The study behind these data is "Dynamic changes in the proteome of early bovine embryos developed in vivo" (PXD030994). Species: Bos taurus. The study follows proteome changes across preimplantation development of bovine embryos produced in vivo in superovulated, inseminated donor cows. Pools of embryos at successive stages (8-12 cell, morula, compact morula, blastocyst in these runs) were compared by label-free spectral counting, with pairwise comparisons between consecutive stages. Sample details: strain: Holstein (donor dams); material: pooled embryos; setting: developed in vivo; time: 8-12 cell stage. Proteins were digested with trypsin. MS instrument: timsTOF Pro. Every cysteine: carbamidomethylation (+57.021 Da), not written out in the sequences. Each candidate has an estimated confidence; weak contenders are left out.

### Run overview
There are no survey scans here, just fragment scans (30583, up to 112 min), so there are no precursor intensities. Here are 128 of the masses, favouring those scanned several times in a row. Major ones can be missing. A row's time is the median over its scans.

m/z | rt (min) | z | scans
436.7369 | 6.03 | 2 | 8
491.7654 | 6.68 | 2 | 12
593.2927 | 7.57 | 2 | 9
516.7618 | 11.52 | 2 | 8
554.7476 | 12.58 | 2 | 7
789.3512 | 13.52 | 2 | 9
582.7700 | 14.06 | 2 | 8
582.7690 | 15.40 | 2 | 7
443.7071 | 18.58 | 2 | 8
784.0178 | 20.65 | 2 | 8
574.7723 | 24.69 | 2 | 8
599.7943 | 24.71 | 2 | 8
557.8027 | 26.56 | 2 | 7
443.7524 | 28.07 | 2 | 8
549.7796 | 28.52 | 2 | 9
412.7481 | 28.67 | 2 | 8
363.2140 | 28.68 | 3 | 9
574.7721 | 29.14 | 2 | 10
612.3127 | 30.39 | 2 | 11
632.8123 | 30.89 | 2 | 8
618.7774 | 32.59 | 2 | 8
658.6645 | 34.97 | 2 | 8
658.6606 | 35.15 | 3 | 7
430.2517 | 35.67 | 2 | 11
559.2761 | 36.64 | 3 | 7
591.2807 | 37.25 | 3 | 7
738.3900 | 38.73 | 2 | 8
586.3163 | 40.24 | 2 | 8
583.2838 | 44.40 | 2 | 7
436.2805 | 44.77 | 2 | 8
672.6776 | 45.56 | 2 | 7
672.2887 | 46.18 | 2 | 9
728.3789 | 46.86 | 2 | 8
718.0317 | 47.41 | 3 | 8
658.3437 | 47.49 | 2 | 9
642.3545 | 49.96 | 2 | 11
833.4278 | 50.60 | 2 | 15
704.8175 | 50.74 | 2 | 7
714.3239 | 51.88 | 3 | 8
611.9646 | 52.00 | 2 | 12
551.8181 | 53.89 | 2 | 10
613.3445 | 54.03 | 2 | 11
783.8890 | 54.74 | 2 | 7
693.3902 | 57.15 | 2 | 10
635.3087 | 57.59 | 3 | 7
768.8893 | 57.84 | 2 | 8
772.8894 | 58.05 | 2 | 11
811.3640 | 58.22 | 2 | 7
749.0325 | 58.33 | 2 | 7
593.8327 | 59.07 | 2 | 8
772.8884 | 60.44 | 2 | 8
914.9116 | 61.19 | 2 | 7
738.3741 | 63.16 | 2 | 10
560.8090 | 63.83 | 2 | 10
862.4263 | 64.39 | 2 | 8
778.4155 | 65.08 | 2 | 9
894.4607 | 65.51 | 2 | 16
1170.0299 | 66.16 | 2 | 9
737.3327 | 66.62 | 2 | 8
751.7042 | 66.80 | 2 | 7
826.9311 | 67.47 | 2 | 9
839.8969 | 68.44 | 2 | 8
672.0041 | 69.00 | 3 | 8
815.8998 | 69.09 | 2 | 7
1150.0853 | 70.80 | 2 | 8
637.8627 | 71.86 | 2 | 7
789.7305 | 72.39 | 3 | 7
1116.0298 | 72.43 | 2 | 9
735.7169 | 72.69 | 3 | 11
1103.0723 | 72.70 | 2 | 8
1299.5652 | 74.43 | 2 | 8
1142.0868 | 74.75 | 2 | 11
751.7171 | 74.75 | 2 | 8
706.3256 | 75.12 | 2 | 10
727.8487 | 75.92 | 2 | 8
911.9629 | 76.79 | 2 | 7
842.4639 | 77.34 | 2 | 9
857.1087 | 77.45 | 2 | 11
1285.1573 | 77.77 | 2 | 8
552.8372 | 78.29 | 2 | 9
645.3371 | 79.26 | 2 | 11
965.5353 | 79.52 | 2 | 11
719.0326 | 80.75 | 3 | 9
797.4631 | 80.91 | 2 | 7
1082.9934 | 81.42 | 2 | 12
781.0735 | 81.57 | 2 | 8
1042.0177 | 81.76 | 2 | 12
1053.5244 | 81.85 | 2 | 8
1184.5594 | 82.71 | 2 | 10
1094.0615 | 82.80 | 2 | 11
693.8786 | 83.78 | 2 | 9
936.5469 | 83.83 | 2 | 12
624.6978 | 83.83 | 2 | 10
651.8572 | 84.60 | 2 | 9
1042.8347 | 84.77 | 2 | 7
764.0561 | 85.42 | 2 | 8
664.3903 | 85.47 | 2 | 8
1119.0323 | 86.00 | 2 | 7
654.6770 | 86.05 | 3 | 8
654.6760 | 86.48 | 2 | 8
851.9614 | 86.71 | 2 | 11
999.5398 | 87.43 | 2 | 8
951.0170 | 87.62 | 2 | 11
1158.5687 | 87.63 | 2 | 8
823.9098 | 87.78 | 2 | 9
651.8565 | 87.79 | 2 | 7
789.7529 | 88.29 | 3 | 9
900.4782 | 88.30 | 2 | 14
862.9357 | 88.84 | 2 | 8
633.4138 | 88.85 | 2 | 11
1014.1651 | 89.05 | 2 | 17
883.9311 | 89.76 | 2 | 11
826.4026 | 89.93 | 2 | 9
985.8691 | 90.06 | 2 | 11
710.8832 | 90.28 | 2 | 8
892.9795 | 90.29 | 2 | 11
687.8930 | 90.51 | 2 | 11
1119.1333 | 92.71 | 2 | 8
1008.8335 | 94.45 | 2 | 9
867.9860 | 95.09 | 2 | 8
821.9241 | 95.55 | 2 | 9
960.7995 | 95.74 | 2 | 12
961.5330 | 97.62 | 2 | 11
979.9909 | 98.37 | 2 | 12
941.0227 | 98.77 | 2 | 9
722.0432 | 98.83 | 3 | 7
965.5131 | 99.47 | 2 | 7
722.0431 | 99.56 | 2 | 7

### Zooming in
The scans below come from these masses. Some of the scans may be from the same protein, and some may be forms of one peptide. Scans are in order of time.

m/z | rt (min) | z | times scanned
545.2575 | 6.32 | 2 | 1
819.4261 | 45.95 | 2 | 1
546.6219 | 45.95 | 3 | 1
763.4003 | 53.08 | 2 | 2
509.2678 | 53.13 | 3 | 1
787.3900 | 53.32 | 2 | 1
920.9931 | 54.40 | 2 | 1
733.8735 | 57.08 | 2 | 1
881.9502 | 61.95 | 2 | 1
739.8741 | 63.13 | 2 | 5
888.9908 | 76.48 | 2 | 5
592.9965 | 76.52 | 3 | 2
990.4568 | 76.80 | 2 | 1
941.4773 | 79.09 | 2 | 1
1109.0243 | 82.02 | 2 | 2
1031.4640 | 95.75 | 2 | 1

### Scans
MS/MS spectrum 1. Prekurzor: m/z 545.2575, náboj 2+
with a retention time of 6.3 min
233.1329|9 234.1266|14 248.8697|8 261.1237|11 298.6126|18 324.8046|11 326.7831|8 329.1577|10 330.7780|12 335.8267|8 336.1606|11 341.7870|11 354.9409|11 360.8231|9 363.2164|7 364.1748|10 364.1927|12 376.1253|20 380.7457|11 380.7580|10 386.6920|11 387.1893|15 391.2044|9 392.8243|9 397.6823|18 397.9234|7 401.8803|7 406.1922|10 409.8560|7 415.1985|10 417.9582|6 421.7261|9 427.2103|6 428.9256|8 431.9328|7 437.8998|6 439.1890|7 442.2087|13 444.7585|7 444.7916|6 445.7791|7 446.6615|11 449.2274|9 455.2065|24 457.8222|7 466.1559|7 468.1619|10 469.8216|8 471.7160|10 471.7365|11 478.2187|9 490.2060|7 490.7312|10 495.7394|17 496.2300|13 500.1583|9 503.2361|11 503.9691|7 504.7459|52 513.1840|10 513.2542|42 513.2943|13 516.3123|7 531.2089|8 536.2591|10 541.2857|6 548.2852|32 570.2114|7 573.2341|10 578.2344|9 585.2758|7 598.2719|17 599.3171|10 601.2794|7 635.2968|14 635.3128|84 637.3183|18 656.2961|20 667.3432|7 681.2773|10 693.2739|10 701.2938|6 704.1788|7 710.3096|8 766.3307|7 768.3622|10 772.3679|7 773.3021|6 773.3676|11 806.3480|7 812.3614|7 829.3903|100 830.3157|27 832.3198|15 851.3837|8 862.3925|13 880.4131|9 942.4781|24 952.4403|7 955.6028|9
Interpretation: M(+15.99)LGHSACGLK, almost certain
From: NLR family pyrin domain containing 13 (NLRP13, G3MYV6)
Marked peaks: {"233.1329": "a2", "261.1237": "b2", "376.1253": "int. SACG", "386.6920": "y7^2", "391.2044": "b4-64", "406.1922": "y8-18^2", "415.1985": "y8^2", "427.2103": "a4", "455.2065": "b4", "471.7365": "y9^2", "536.2591": "precursor-18^2", "548.2852": "y5", "635.3128": "y6", "772.3679": "y7", "773.3021": "b7", "812.3614": "y8-17", "829.3903": "y8", "830.3157": "b8", "942.4781": "y9"}

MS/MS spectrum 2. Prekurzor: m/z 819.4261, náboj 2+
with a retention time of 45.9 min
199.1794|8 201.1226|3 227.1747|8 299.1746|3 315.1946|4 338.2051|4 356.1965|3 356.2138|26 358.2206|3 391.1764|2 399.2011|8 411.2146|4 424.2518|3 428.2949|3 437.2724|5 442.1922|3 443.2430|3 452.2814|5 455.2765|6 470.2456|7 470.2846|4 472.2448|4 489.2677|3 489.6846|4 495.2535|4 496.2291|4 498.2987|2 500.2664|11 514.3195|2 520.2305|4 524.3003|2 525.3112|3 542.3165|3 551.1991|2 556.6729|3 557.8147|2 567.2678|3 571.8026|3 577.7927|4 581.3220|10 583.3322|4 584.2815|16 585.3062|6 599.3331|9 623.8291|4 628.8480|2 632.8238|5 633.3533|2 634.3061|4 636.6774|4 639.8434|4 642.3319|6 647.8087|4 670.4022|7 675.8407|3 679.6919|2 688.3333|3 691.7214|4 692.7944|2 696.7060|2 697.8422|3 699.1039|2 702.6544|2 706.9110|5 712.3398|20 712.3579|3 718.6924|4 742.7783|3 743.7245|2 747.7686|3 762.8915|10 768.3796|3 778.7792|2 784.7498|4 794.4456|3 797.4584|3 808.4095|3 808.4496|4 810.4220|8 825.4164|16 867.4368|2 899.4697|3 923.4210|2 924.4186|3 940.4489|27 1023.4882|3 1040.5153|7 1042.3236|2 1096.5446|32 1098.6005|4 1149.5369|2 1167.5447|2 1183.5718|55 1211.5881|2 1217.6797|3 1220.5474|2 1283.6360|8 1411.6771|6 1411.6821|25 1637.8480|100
Interpretation: ILEVSGVDLQNASHR, almost certain
From: InaD-like protein (PATJ, A0A3Q1MW68)
Marked peaks: {"199.1794": "a2", "227.1747": "b2", "338.2051": "b3-18", "356.2138": "b3", "399.2011": "y3", "437.2724": "b4-18", "455.2765": "b4", "470.2456": "y4", "514.3195": "a5", "524.3003": "b5-18", "542.3165": "b5", "567.2678": "y5-17", "581.3220": "b6-18", "584.2815": "y5", "599.3331": "b6", "632.8238": "y12-18^2", "697.8422": "y13-17^2", "712.3398": "y6", "762.8915": "y14^2", "808.4095": "y7-17", "810.4220": "precursor-18^2", "825.4164": "y7", "923.4210": "y8-17", "940.4489": "y8", "1096.5446": "y10", "1183.5718": "y11", "1411.6821": "y13", "1637.8480": "precursor"}

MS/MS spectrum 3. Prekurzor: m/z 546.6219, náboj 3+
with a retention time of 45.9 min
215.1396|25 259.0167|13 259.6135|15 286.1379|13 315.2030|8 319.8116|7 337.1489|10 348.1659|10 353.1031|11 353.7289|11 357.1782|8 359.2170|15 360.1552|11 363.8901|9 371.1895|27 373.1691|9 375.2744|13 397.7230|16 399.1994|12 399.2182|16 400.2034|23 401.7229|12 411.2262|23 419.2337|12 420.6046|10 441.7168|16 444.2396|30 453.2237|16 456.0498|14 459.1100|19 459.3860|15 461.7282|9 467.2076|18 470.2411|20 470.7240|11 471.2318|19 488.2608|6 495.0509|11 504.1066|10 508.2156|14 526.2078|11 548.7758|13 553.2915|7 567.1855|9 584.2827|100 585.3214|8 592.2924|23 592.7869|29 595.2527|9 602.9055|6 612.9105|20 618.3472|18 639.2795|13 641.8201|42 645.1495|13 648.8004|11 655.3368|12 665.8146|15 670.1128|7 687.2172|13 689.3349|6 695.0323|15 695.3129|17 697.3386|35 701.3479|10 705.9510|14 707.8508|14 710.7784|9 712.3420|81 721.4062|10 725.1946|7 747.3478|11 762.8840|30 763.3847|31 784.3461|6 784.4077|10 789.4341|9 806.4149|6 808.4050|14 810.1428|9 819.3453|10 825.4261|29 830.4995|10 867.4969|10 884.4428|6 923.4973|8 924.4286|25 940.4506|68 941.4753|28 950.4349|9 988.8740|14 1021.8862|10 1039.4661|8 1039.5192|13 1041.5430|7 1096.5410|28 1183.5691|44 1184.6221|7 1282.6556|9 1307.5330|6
The same neutral mass as scan 2, in a different charge state and at about the same time. The peaks in common include scan 2's y4, y5, y6, y7, y8, y10, y11 and y14^2.
Interpretation: ILEVSGVDLQNASHR, almost certain
From: InaD-like protein (PATJ, A0A3Q1MW68)
Marked peaks: {"348.1659": "y6-17^2", "373.1691": "int. EVSG", "399.1994": "y3", "453.2237": "y4-17", "461.7282": "y8-18^2", "470.2411": "y4", "470.7240": "y8^2", "471.2318": "y13^3", "548.7758": "y10^2", "584.2827": "y5", "592.2924": "y11^2", "641.8201": "y12^2", "695.3129": "y6-17", "697.3386": "y13-18^2", "712.3420": "y6", "762.8840": "y14^2", "763.3847": "y14^2 M+1", "808.4050": "y7-17", "825.4261": "y7", "940.4506": "y8", "1039.5192": "y9", "1096.5410": "y10", "1183.5691": "y11", "1282.6556": "y12"}

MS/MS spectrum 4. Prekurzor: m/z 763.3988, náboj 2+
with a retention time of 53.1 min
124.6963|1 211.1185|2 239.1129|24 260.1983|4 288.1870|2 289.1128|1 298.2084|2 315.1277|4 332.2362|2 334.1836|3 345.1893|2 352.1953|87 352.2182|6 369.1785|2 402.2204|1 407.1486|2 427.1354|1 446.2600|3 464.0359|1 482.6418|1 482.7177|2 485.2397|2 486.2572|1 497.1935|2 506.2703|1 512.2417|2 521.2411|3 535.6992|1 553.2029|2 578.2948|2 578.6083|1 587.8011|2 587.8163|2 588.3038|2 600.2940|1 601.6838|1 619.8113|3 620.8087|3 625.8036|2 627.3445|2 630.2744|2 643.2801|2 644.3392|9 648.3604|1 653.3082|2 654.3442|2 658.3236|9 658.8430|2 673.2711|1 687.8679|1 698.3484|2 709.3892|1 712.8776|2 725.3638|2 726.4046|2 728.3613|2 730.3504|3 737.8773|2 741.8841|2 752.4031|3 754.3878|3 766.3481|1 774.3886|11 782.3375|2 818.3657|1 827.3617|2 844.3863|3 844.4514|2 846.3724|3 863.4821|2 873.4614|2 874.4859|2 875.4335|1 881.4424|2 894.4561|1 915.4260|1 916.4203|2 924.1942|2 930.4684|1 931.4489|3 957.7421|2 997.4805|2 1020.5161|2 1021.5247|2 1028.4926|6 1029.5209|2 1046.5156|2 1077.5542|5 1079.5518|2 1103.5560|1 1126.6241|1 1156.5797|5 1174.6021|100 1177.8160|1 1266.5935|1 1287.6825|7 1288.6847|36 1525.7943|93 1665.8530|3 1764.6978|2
Interpretation: THLPGFVEQADALK, almost certain
From: Peroxiredoxin-5, mitochondrial (PRDX5, Q9BGI1)
Marked peaks: {"211.1185": "a2", "239.1129": "b2", "260.1983": "y2", "315.1277": "int. QAD", "334.1836": "b3-18", "352.1953": "b3", "446.2600": "y4", "506.2703": "b5", "587.8163": "y11^2", "627.3445": "y6-18", "644.3392": "y12^2", "712.8776": "y13^2", "752.4031": "b7", "754.3878": "precursor-18^2", "774.3886": "y7", "873.4614": "y8", "881.4424": "b8", "1020.5161": "y9", "1021.5247": "y9 M+1", "1077.5542": "y10", "1156.5797": "y11-18", "1174.6021": "y11", "1266.5935": "b12", "1287.6825": "y12", "1525.7943": "precursor"}

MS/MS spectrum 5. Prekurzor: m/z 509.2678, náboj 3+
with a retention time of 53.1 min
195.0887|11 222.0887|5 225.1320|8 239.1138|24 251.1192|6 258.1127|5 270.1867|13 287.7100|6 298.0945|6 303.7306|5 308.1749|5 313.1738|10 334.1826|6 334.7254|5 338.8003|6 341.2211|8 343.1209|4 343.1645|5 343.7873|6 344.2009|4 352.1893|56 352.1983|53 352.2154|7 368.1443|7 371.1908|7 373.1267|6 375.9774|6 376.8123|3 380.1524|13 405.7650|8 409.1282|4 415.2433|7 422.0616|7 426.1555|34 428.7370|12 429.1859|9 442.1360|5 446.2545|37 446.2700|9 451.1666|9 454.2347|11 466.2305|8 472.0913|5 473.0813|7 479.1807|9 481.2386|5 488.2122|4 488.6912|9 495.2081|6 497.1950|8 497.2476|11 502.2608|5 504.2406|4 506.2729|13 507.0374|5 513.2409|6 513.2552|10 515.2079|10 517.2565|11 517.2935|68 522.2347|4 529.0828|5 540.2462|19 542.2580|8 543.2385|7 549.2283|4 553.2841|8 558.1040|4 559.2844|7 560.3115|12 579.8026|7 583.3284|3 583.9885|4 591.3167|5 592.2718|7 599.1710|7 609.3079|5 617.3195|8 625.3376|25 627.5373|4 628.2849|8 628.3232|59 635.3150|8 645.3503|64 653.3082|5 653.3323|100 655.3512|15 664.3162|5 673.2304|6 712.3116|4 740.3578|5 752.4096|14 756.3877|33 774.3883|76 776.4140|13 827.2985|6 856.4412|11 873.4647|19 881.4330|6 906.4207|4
The same neutral mass as scan 4, at another charge and at about the same time. Shared peaks include that scan's b2, b3, b5, b7, y4, y7 and y8.
Interpretation: THLPGFVEQADALK, almost certain
From: Peroxiredoxin-5, mitochondrial (PRDX5, Q9BGI1)
Marked peaks: {"225.1320": "b4^2", "239.1138": "b2", "334.1826": "b3-18", "352.1983": "b3", "371.1908": "int. ADAL", "446.2545": "y4", "502.2608": "y9-17^2", "504.2406": "int. FVEQ", "506.2729": "b5", "517.2935": "y5", "628.3232": "y6-17", "645.3503": "y6", "653.3323": "b6", "752.4096": "b7", "756.3877": "y7-18", "774.3883": "y7", "856.4412": "y8-17", "873.4647": "y8"}

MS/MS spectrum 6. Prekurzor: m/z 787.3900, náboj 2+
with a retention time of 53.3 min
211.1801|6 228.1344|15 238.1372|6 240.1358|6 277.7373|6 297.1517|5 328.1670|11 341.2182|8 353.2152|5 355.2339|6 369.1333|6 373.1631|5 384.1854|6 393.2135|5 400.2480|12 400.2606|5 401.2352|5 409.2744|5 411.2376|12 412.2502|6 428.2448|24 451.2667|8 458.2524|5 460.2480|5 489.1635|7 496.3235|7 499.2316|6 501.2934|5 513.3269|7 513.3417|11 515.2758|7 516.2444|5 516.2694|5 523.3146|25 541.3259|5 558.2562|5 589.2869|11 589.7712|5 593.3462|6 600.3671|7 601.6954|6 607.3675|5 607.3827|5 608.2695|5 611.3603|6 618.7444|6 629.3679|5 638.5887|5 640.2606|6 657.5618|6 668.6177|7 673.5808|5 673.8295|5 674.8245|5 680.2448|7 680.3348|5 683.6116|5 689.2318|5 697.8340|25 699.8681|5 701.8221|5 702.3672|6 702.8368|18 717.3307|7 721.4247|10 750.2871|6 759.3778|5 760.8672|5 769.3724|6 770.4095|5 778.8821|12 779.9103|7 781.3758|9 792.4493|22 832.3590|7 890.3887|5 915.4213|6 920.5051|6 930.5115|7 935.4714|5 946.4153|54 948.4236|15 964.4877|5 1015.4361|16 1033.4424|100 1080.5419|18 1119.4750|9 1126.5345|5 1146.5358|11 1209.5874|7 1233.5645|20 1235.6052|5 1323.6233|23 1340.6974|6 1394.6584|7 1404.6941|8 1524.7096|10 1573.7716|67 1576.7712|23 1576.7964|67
Interpretation: GLGLSLSGGDQEDAVR, highly likely
From: N-acetyl-D-glucosamine kinase (NAGK, Q3SZM9)
Marked peaks: {"228.1344": "b3", "341.2182": "b4", "401.2352": "int. LSLS", "428.2448": "b5", "460.2480": "y4", "523.3146": "b6-18", "541.3259": "b6", "589.2869": "y5", "608.2695": "y12-18^2", "673.8295": "y13^2", "778.8821": "precursor-17^2", "832.3590": "y7", "946.4153": "y9", "1015.4361": "y10-18", "1033.4424": "y10", "1146.5358": "y11", "1233.5645": "y12", "1573.7716": "precursor"}

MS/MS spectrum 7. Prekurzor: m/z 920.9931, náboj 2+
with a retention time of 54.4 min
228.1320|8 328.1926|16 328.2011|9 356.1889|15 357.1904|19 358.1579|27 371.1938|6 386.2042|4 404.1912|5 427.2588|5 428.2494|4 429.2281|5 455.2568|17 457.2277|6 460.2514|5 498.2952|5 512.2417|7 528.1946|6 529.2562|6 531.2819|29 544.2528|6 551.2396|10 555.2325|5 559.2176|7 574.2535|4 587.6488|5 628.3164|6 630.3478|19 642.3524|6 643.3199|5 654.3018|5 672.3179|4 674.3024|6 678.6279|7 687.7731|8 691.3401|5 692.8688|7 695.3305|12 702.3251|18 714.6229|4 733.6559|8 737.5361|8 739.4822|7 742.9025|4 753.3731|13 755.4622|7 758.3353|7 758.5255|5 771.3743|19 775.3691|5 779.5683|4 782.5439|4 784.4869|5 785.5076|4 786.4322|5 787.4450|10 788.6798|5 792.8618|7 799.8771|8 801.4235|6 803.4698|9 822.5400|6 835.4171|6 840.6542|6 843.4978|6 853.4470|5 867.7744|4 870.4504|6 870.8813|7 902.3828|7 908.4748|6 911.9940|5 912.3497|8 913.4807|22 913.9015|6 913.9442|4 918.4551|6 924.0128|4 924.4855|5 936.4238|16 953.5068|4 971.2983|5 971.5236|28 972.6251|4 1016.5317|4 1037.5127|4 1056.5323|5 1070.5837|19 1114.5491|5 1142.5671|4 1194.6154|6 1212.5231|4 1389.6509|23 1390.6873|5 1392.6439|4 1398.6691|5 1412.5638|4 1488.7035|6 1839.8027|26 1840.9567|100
Interpretation: LEDVSQVVGQGVVAGQQK, highly likely
From: InaD-like protein (PATJ, A0A3Q1MW68)
Marked peaks: {"228.1320": "int. VAG", "356.1889": "int. VAGQ", "358.1579": "b3", "386.2042": "y3-17", "429.2281": "a4", "457.2277": "b4", "460.2514": "y4", "531.2819": "y5", "544.2528": "b5", "630.3478": "y6", "654.3018": "b6-18", "672.3179": "b6", "692.8688": "y14^2", "753.3731": "b7-18", "771.3743": "b7", "786.4322": "y8", "853.4470": "b8-17", "870.4504": "b8", "911.9940": "precursor-18^2", "971.5236": "y10", "1037.5127": "b10-18", "1070.5837": "y11", "1194.6154": "b12-17", "1840.9567": "precursor"}

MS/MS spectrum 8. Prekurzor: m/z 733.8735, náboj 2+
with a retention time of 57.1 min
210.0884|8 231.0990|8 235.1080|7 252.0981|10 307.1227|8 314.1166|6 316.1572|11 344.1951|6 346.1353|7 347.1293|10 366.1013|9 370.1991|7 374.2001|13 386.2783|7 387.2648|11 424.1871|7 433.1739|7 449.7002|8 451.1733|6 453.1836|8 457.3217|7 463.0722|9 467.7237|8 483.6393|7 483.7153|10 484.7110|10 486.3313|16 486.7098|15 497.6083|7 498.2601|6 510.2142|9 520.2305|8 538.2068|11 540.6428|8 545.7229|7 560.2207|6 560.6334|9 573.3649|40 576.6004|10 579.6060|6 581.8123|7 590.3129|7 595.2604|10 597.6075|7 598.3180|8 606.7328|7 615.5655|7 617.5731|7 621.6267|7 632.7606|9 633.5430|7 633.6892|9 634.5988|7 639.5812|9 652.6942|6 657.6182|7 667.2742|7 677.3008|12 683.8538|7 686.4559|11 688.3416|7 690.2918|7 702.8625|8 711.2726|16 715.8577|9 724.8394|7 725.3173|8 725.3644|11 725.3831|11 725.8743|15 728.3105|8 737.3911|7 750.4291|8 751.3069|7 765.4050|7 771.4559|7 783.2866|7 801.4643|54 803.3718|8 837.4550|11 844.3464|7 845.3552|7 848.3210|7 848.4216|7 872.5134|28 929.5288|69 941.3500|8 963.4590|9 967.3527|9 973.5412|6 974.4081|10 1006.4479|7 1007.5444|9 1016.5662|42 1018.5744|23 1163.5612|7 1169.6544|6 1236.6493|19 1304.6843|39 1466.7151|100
Interpretation: TEGYSGADISVIVR, almost certain
From: a variant or close relative of Vacuolar protein sorting-associated protein 4B (VPS4B, Q0VD48)
Marked peaks: {"231.0990": "b2", "387.2648": "y3", "433.1739": "b4-18", "451.1733": "b4", "486.3313": "y4", "510.2142": "a5", "538.2068": "b5", "573.3649": "y5", "581.8123": "y11-17^2", "590.3129": "y11^2", "686.4559": "y6", "725.3644": "precursor-17^2", "801.4643": "y7", "872.5134": "y8", "929.5288": "y9", "1016.5662": "y10", "1236.6493": "y12"}

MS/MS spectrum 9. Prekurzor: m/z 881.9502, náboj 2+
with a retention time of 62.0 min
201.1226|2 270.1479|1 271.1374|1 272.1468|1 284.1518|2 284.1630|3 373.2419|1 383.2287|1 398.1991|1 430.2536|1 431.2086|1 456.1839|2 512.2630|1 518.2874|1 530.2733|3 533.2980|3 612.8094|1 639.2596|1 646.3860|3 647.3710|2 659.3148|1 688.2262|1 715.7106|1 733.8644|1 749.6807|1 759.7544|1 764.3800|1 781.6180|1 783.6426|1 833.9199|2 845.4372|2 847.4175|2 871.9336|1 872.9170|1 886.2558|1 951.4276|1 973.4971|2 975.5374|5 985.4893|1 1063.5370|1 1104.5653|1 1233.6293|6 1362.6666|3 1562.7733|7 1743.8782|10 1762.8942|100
Interpretation: VTSLEEELTDLRTEK, almost certain
From: peptidylprolyl isomerase (FKBP15, A0AAA9TG77)
Marked peaks: {"201.1226": "b2", "270.1479": "b3-18", "383.2287": "b4-18", "512.2630": "b5-18", "530.2733": "b5", "533.2980": "y4", "646.3860": "y5", "659.3148": "b6", "845.4372": "y7-17", "975.5374": "y8", "1104.5653": "y9", "1233.6293": "y10", "1362.6666": "y11", "1562.7733": "y13", "1762.8942": "precursor"}

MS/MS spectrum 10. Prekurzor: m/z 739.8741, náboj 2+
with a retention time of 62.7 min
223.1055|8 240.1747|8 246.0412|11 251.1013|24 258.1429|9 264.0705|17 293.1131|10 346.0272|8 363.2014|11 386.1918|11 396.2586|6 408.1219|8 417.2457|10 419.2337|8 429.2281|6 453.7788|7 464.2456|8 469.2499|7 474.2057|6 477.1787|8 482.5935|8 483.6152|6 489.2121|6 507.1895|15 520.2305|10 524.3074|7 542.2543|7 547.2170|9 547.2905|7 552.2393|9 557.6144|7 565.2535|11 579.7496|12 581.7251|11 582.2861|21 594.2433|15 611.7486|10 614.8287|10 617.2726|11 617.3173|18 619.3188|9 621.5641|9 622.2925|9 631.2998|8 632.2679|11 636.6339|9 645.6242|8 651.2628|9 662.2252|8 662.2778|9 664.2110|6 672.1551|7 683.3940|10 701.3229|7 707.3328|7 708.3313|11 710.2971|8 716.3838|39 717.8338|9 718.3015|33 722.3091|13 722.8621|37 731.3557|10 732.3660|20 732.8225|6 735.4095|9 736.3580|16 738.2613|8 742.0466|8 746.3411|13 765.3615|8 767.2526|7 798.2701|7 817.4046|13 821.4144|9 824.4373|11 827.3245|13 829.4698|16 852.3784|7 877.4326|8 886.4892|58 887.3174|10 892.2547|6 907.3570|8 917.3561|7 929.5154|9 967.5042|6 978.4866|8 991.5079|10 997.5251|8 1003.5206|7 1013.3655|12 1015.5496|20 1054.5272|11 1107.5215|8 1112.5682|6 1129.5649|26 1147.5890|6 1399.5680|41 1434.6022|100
Interpretation: YSVNEGLVAEIER, almost certain
From: Protein NEDD1 (NEDD1, Q3B7M6)
Marked peaks: {"223.1055": "a2", "251.1013": "b2", "417.2457": "y3", "614.8287": "y11^2", "617.3173": "y5", "632.2679": "b6-18", "716.3838": "y6", "731.3557": "precursor-17^2", "746.3411": "b7-17", "829.4698": "y7", "886.4892": "y8", "997.5251": "y9-18", "1015.5496": "y9", "1112.5682": "y10-17", "1129.5649": "y10"}

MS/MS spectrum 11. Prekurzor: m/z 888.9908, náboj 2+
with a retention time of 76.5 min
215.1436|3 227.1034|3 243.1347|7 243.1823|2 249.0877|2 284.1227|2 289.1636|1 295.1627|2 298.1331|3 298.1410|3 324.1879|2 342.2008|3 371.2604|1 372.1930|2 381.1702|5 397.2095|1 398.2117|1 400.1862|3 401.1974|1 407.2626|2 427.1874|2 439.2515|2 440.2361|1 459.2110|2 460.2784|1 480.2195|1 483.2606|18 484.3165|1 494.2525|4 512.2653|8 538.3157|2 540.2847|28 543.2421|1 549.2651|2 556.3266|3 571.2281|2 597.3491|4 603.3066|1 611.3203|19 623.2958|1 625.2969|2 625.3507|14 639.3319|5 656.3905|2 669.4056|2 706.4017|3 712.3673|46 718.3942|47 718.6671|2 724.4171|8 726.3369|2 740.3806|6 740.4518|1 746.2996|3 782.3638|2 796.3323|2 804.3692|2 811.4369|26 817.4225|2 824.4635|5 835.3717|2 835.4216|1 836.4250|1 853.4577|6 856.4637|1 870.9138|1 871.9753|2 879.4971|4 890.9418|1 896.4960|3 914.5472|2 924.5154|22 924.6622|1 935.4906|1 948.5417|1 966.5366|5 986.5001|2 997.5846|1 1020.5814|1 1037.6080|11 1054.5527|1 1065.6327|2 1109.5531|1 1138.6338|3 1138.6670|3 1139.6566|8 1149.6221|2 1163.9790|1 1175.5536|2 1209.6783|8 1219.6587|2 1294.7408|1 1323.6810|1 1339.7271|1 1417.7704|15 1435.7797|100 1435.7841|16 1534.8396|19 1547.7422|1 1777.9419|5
Interpretation: ELVPEATLLVTAGPPGGR, almost certain
From: NLR family pyrin domain containing 13 (NLRP13, G3MYV6)
Marked peaks: {"227.1034": "int. PE", "243.1347": "b2", "289.1636": "y3", "324.1879": "b3-18", "342.2008": "b3", "397.2095": "y9-18^2", "439.2515": "b4", "483.2606": "y5", "512.2653": "int. PEATL", "540.2847": "y6", "611.3203": "y7", "625.3507": "int. PEATLL", "639.3319": "b6", "712.3673": "y8", "718.3942": "y15^2", "740.3806": "b7", "811.4369": "y9", "824.4635": "y17^2", "853.4577": "b8", "924.5154": "y10", "948.5417": "b9-18", "966.5366": "b9", "1020.5814": "y11-17", "1037.6080": "y11", "1065.6327": "b10", "1138.6670": "y12", "1209.6783": "y13", "1294.7408": "b13", "1417.7704": "y15-18", "1435.7841": "y15", "1534.8396": "y16"}

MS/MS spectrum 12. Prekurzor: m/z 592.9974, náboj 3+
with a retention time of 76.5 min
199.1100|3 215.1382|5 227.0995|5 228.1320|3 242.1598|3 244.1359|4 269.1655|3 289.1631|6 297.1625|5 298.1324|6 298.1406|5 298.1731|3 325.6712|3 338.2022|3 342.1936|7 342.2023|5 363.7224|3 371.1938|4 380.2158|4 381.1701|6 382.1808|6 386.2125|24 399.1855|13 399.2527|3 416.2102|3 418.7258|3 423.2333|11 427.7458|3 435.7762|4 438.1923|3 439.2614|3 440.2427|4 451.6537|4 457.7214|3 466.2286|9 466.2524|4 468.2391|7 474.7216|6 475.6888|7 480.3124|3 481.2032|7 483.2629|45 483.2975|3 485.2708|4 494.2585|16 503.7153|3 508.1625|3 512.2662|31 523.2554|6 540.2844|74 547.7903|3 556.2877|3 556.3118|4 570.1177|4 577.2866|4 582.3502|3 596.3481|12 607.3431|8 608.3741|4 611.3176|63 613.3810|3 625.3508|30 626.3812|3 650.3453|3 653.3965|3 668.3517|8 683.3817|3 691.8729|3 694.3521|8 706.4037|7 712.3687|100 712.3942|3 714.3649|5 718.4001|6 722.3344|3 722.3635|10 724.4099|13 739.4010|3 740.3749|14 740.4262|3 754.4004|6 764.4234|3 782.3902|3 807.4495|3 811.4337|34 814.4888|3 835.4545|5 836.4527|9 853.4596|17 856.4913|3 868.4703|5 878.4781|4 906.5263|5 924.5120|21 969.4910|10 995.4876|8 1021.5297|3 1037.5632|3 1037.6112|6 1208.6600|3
The same neutral mass as scan 11, in a different charge state and at about the same time. Shared peaks include that scan's y5, y6, y7, y8, y9, y10, y11 and y15^2.
Interpretation: ELVPEATLLVTAGPPGGR, almost certain
From: NLR family pyrin domain containing 13 (NLRP13, G3MYV6)
Marked peaks: {"215.1382": "a2", "227.0995": "int. PE", "289.1631": "y3", "342.2023": "b3", "386.2125": "y4", "399.1855": "int. PEAT", "439.2614": "b4", "466.2286": "y5-17", "483.2629": "y5", "512.2662": "int. PEATL", "523.2554": "y6-17", "540.2844": "y6", "596.3481": "y13-18^2", "611.3176": "y7", "625.3508": "int. PEATLL", "694.3521": "y8-18", "712.3687": "y8", "718.4001": "y15^2", "722.3635": "b7-18", "740.3749": "b7", "811.4337": "y9", "835.4545": "b8-18", "853.4596": "b8", "906.5263": "y10-18", "924.5120": "y10", "1037.6112": "y11"}

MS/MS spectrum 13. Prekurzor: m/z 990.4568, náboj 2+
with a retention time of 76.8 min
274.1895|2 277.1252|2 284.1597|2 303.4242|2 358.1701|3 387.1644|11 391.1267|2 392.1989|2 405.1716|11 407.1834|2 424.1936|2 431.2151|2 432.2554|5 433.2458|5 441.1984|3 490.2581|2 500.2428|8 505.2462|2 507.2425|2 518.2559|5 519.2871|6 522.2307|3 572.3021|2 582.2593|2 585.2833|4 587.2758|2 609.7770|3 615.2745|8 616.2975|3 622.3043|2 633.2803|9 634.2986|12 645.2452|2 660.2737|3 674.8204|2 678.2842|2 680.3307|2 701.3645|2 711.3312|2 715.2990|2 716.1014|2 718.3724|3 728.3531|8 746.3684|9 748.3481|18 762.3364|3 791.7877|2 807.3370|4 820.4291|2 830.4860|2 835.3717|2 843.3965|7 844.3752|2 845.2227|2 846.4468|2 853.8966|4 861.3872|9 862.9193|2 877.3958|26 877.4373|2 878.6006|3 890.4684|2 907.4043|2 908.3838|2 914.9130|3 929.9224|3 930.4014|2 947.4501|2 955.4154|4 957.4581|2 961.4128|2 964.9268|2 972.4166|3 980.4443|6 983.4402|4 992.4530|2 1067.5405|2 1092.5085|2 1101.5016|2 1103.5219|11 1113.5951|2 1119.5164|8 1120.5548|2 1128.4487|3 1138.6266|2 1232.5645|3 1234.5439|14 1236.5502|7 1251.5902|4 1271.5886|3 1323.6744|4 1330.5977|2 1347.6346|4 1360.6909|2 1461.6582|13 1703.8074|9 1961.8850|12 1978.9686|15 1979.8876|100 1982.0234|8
Interpretation: EFQLDLDEIENDSGTVR, almost certain
From: Cytoskeleton-associated protein 5 (CKAP5, A0AAA9T894)
Marked peaks: {"274.1895": "y2", "387.1644": "b3-18", "405.1716": "b3", "432.2554": "y4", "500.2428": "b4-18", "518.2559": "b4", "519.2871": "y5", "615.2745": "b5-18", "616.2975": "y6-18", "633.2803": "b5", "718.3724": "a6", "728.3531": "b6-18", "746.3684": "b6", "748.3481": "y7", "843.3965": "b7-18", "844.3752": "b7-17", "861.3872": "b7", "877.3958": "y8", "972.4166": "b8-18", "1101.5016": "y10-18", "1103.5219": "b9", "1119.5164": "y10", "1232.5645": "b10", "1234.5439": "y11", "1330.5977": "y12-17", "1347.6346": "y12", "1461.6582": "b12", "1703.8074": "y15"}

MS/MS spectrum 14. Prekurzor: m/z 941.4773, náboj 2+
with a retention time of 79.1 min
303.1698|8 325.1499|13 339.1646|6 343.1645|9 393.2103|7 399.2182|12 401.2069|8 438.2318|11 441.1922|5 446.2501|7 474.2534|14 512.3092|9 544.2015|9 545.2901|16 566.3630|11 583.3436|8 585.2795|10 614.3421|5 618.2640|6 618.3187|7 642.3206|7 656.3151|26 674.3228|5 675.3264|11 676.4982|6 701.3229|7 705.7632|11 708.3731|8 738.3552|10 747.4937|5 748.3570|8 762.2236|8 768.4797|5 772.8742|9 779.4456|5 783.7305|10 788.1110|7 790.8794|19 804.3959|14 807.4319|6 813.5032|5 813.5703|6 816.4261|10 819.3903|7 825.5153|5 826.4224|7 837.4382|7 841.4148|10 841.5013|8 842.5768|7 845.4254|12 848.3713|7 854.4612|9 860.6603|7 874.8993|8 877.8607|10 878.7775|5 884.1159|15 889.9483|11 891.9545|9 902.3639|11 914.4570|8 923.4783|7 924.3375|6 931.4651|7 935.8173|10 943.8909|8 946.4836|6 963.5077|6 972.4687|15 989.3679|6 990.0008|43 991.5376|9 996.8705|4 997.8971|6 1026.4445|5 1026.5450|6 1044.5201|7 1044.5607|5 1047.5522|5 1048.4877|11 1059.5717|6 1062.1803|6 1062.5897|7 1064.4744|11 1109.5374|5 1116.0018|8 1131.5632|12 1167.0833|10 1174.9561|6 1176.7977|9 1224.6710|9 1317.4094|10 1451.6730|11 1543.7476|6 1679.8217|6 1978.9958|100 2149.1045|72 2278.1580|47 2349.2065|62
Interpretation: no confident match
A peptide near this m/z would explain some peaks: TATSLAEGLSLVVSPSSIHTVAPENEGR (3+), giving b5 474.2534, b6 545.2901, y6 701.3229, y9 972.4687, b11 1044.5607, y10 1109.5374, y22 2278.1580, y23 2349.2065

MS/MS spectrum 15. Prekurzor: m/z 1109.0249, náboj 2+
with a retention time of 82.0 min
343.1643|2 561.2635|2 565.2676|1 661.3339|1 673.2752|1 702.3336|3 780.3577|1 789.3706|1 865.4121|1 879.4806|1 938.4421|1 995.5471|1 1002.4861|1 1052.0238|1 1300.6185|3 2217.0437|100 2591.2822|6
Interpretation: DVQFAVEQVLQEEHFDAGR, highly likely
From: Acylamino-acid-releasing enzyme (APEH, P80227)
Marked peaks: {"343.1643": "b3", "561.2635": "b5", "565.2676": "y5", "702.3336": "y6", "789.3706": "b7", "1300.6185": "y11", "2217.0437": "precursor"}

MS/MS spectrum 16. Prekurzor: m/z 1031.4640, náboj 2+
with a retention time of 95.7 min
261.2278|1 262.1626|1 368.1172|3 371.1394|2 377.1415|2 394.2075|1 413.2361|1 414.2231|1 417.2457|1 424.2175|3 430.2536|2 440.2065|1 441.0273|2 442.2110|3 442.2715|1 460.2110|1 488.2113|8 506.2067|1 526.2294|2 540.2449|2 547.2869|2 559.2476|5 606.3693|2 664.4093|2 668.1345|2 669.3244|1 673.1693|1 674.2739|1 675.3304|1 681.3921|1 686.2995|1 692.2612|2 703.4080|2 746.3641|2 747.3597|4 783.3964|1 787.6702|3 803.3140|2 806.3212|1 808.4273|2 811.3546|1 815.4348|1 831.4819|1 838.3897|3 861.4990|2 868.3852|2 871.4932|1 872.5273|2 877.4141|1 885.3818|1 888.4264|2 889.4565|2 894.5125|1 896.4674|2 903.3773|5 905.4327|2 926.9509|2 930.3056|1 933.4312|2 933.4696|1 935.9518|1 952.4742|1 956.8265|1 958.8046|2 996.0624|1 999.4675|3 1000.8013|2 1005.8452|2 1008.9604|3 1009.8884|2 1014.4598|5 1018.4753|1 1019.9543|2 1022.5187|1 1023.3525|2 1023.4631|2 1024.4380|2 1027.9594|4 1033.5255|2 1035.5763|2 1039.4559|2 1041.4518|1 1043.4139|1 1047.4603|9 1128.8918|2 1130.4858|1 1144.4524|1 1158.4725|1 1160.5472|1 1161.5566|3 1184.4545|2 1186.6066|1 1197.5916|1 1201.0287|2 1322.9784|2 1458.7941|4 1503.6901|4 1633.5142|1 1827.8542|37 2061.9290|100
Interpretation: M(+15.99)SPGVADEVLDWAEELER, almost certain
From: NLR family pyrin domain containing 13 (NLRP13, G3MYV6)
Marked peaks: {"371.1394": "b4-18", "417.2457": "y3", "424.2175": "b5-64", "440.2065": "int. PGVAD", "488.2113": "b5", "559.2476": "b6", "674.2739": "b7", "675.3304": "y5", "746.3641": "y6", "803.3140": "b8", "838.3897": "b9-64", "905.4327": "y16-18^2", "999.4675": "precursor-64^2", "1047.4603": "y8", "1130.4858": "b11", "1160.5472": "y9", "1503.6901": "y12", "1827.8542": "y16", "2061.9290": "precursor"}

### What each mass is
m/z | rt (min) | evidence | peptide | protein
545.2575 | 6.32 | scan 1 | M(+15.99)LGHSACGLK | NLRP13
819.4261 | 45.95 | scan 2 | ILEVSGVDLQNASHR | PATJ
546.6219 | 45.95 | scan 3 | ILEVSGVDLQNASHR | PATJ
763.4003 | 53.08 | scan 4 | THLPGFVEQADALK | PRDX5
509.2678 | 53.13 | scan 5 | THLPGFVEQADALK | PRDX5
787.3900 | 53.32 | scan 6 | GLGLSLSGGDQEDAVR | NAGK
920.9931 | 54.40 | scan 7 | LEDVSQVVGQGVVAGQQK | PATJ
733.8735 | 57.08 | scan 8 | TEGYSGADISVIVR | a variant or close relative of VPS4B
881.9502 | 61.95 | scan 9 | VTSLEEELTDLRTEK | FKBP15
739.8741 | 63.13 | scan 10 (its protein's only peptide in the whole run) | YSVNEGLVAEIER | NEDD1 (rests on one peptide)
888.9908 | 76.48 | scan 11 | ELVPEATLLVTAGPPGGR | NLRP13
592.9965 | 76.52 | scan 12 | ELVPEATLLVTAGPPGGR | NLRP13
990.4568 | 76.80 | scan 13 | EFQLDLDEIENDSGTVR | CKAP5
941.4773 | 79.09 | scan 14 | unassigned | -
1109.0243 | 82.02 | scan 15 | DVQFAVEQVLQEEHFDAGR | APEH
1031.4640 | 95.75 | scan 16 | M(+15.99)SPGVADEVLDWAEELER | NLRP13

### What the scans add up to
- Scans 1, 11, 12 and 16: 3 peptides of NLR family pyrin domain containing 13 (NLRP13, G3MYV6). These scans cover residues 296-313, 552-569 and 752-761 of its 1089 residues.
- Scans 2, 3 and 7: 2 peptides of InaD-like protein (PATJ, A0A3Q1MW68). These scans cover residues 1126-1140 and 1376-1393 of its 1913 residues.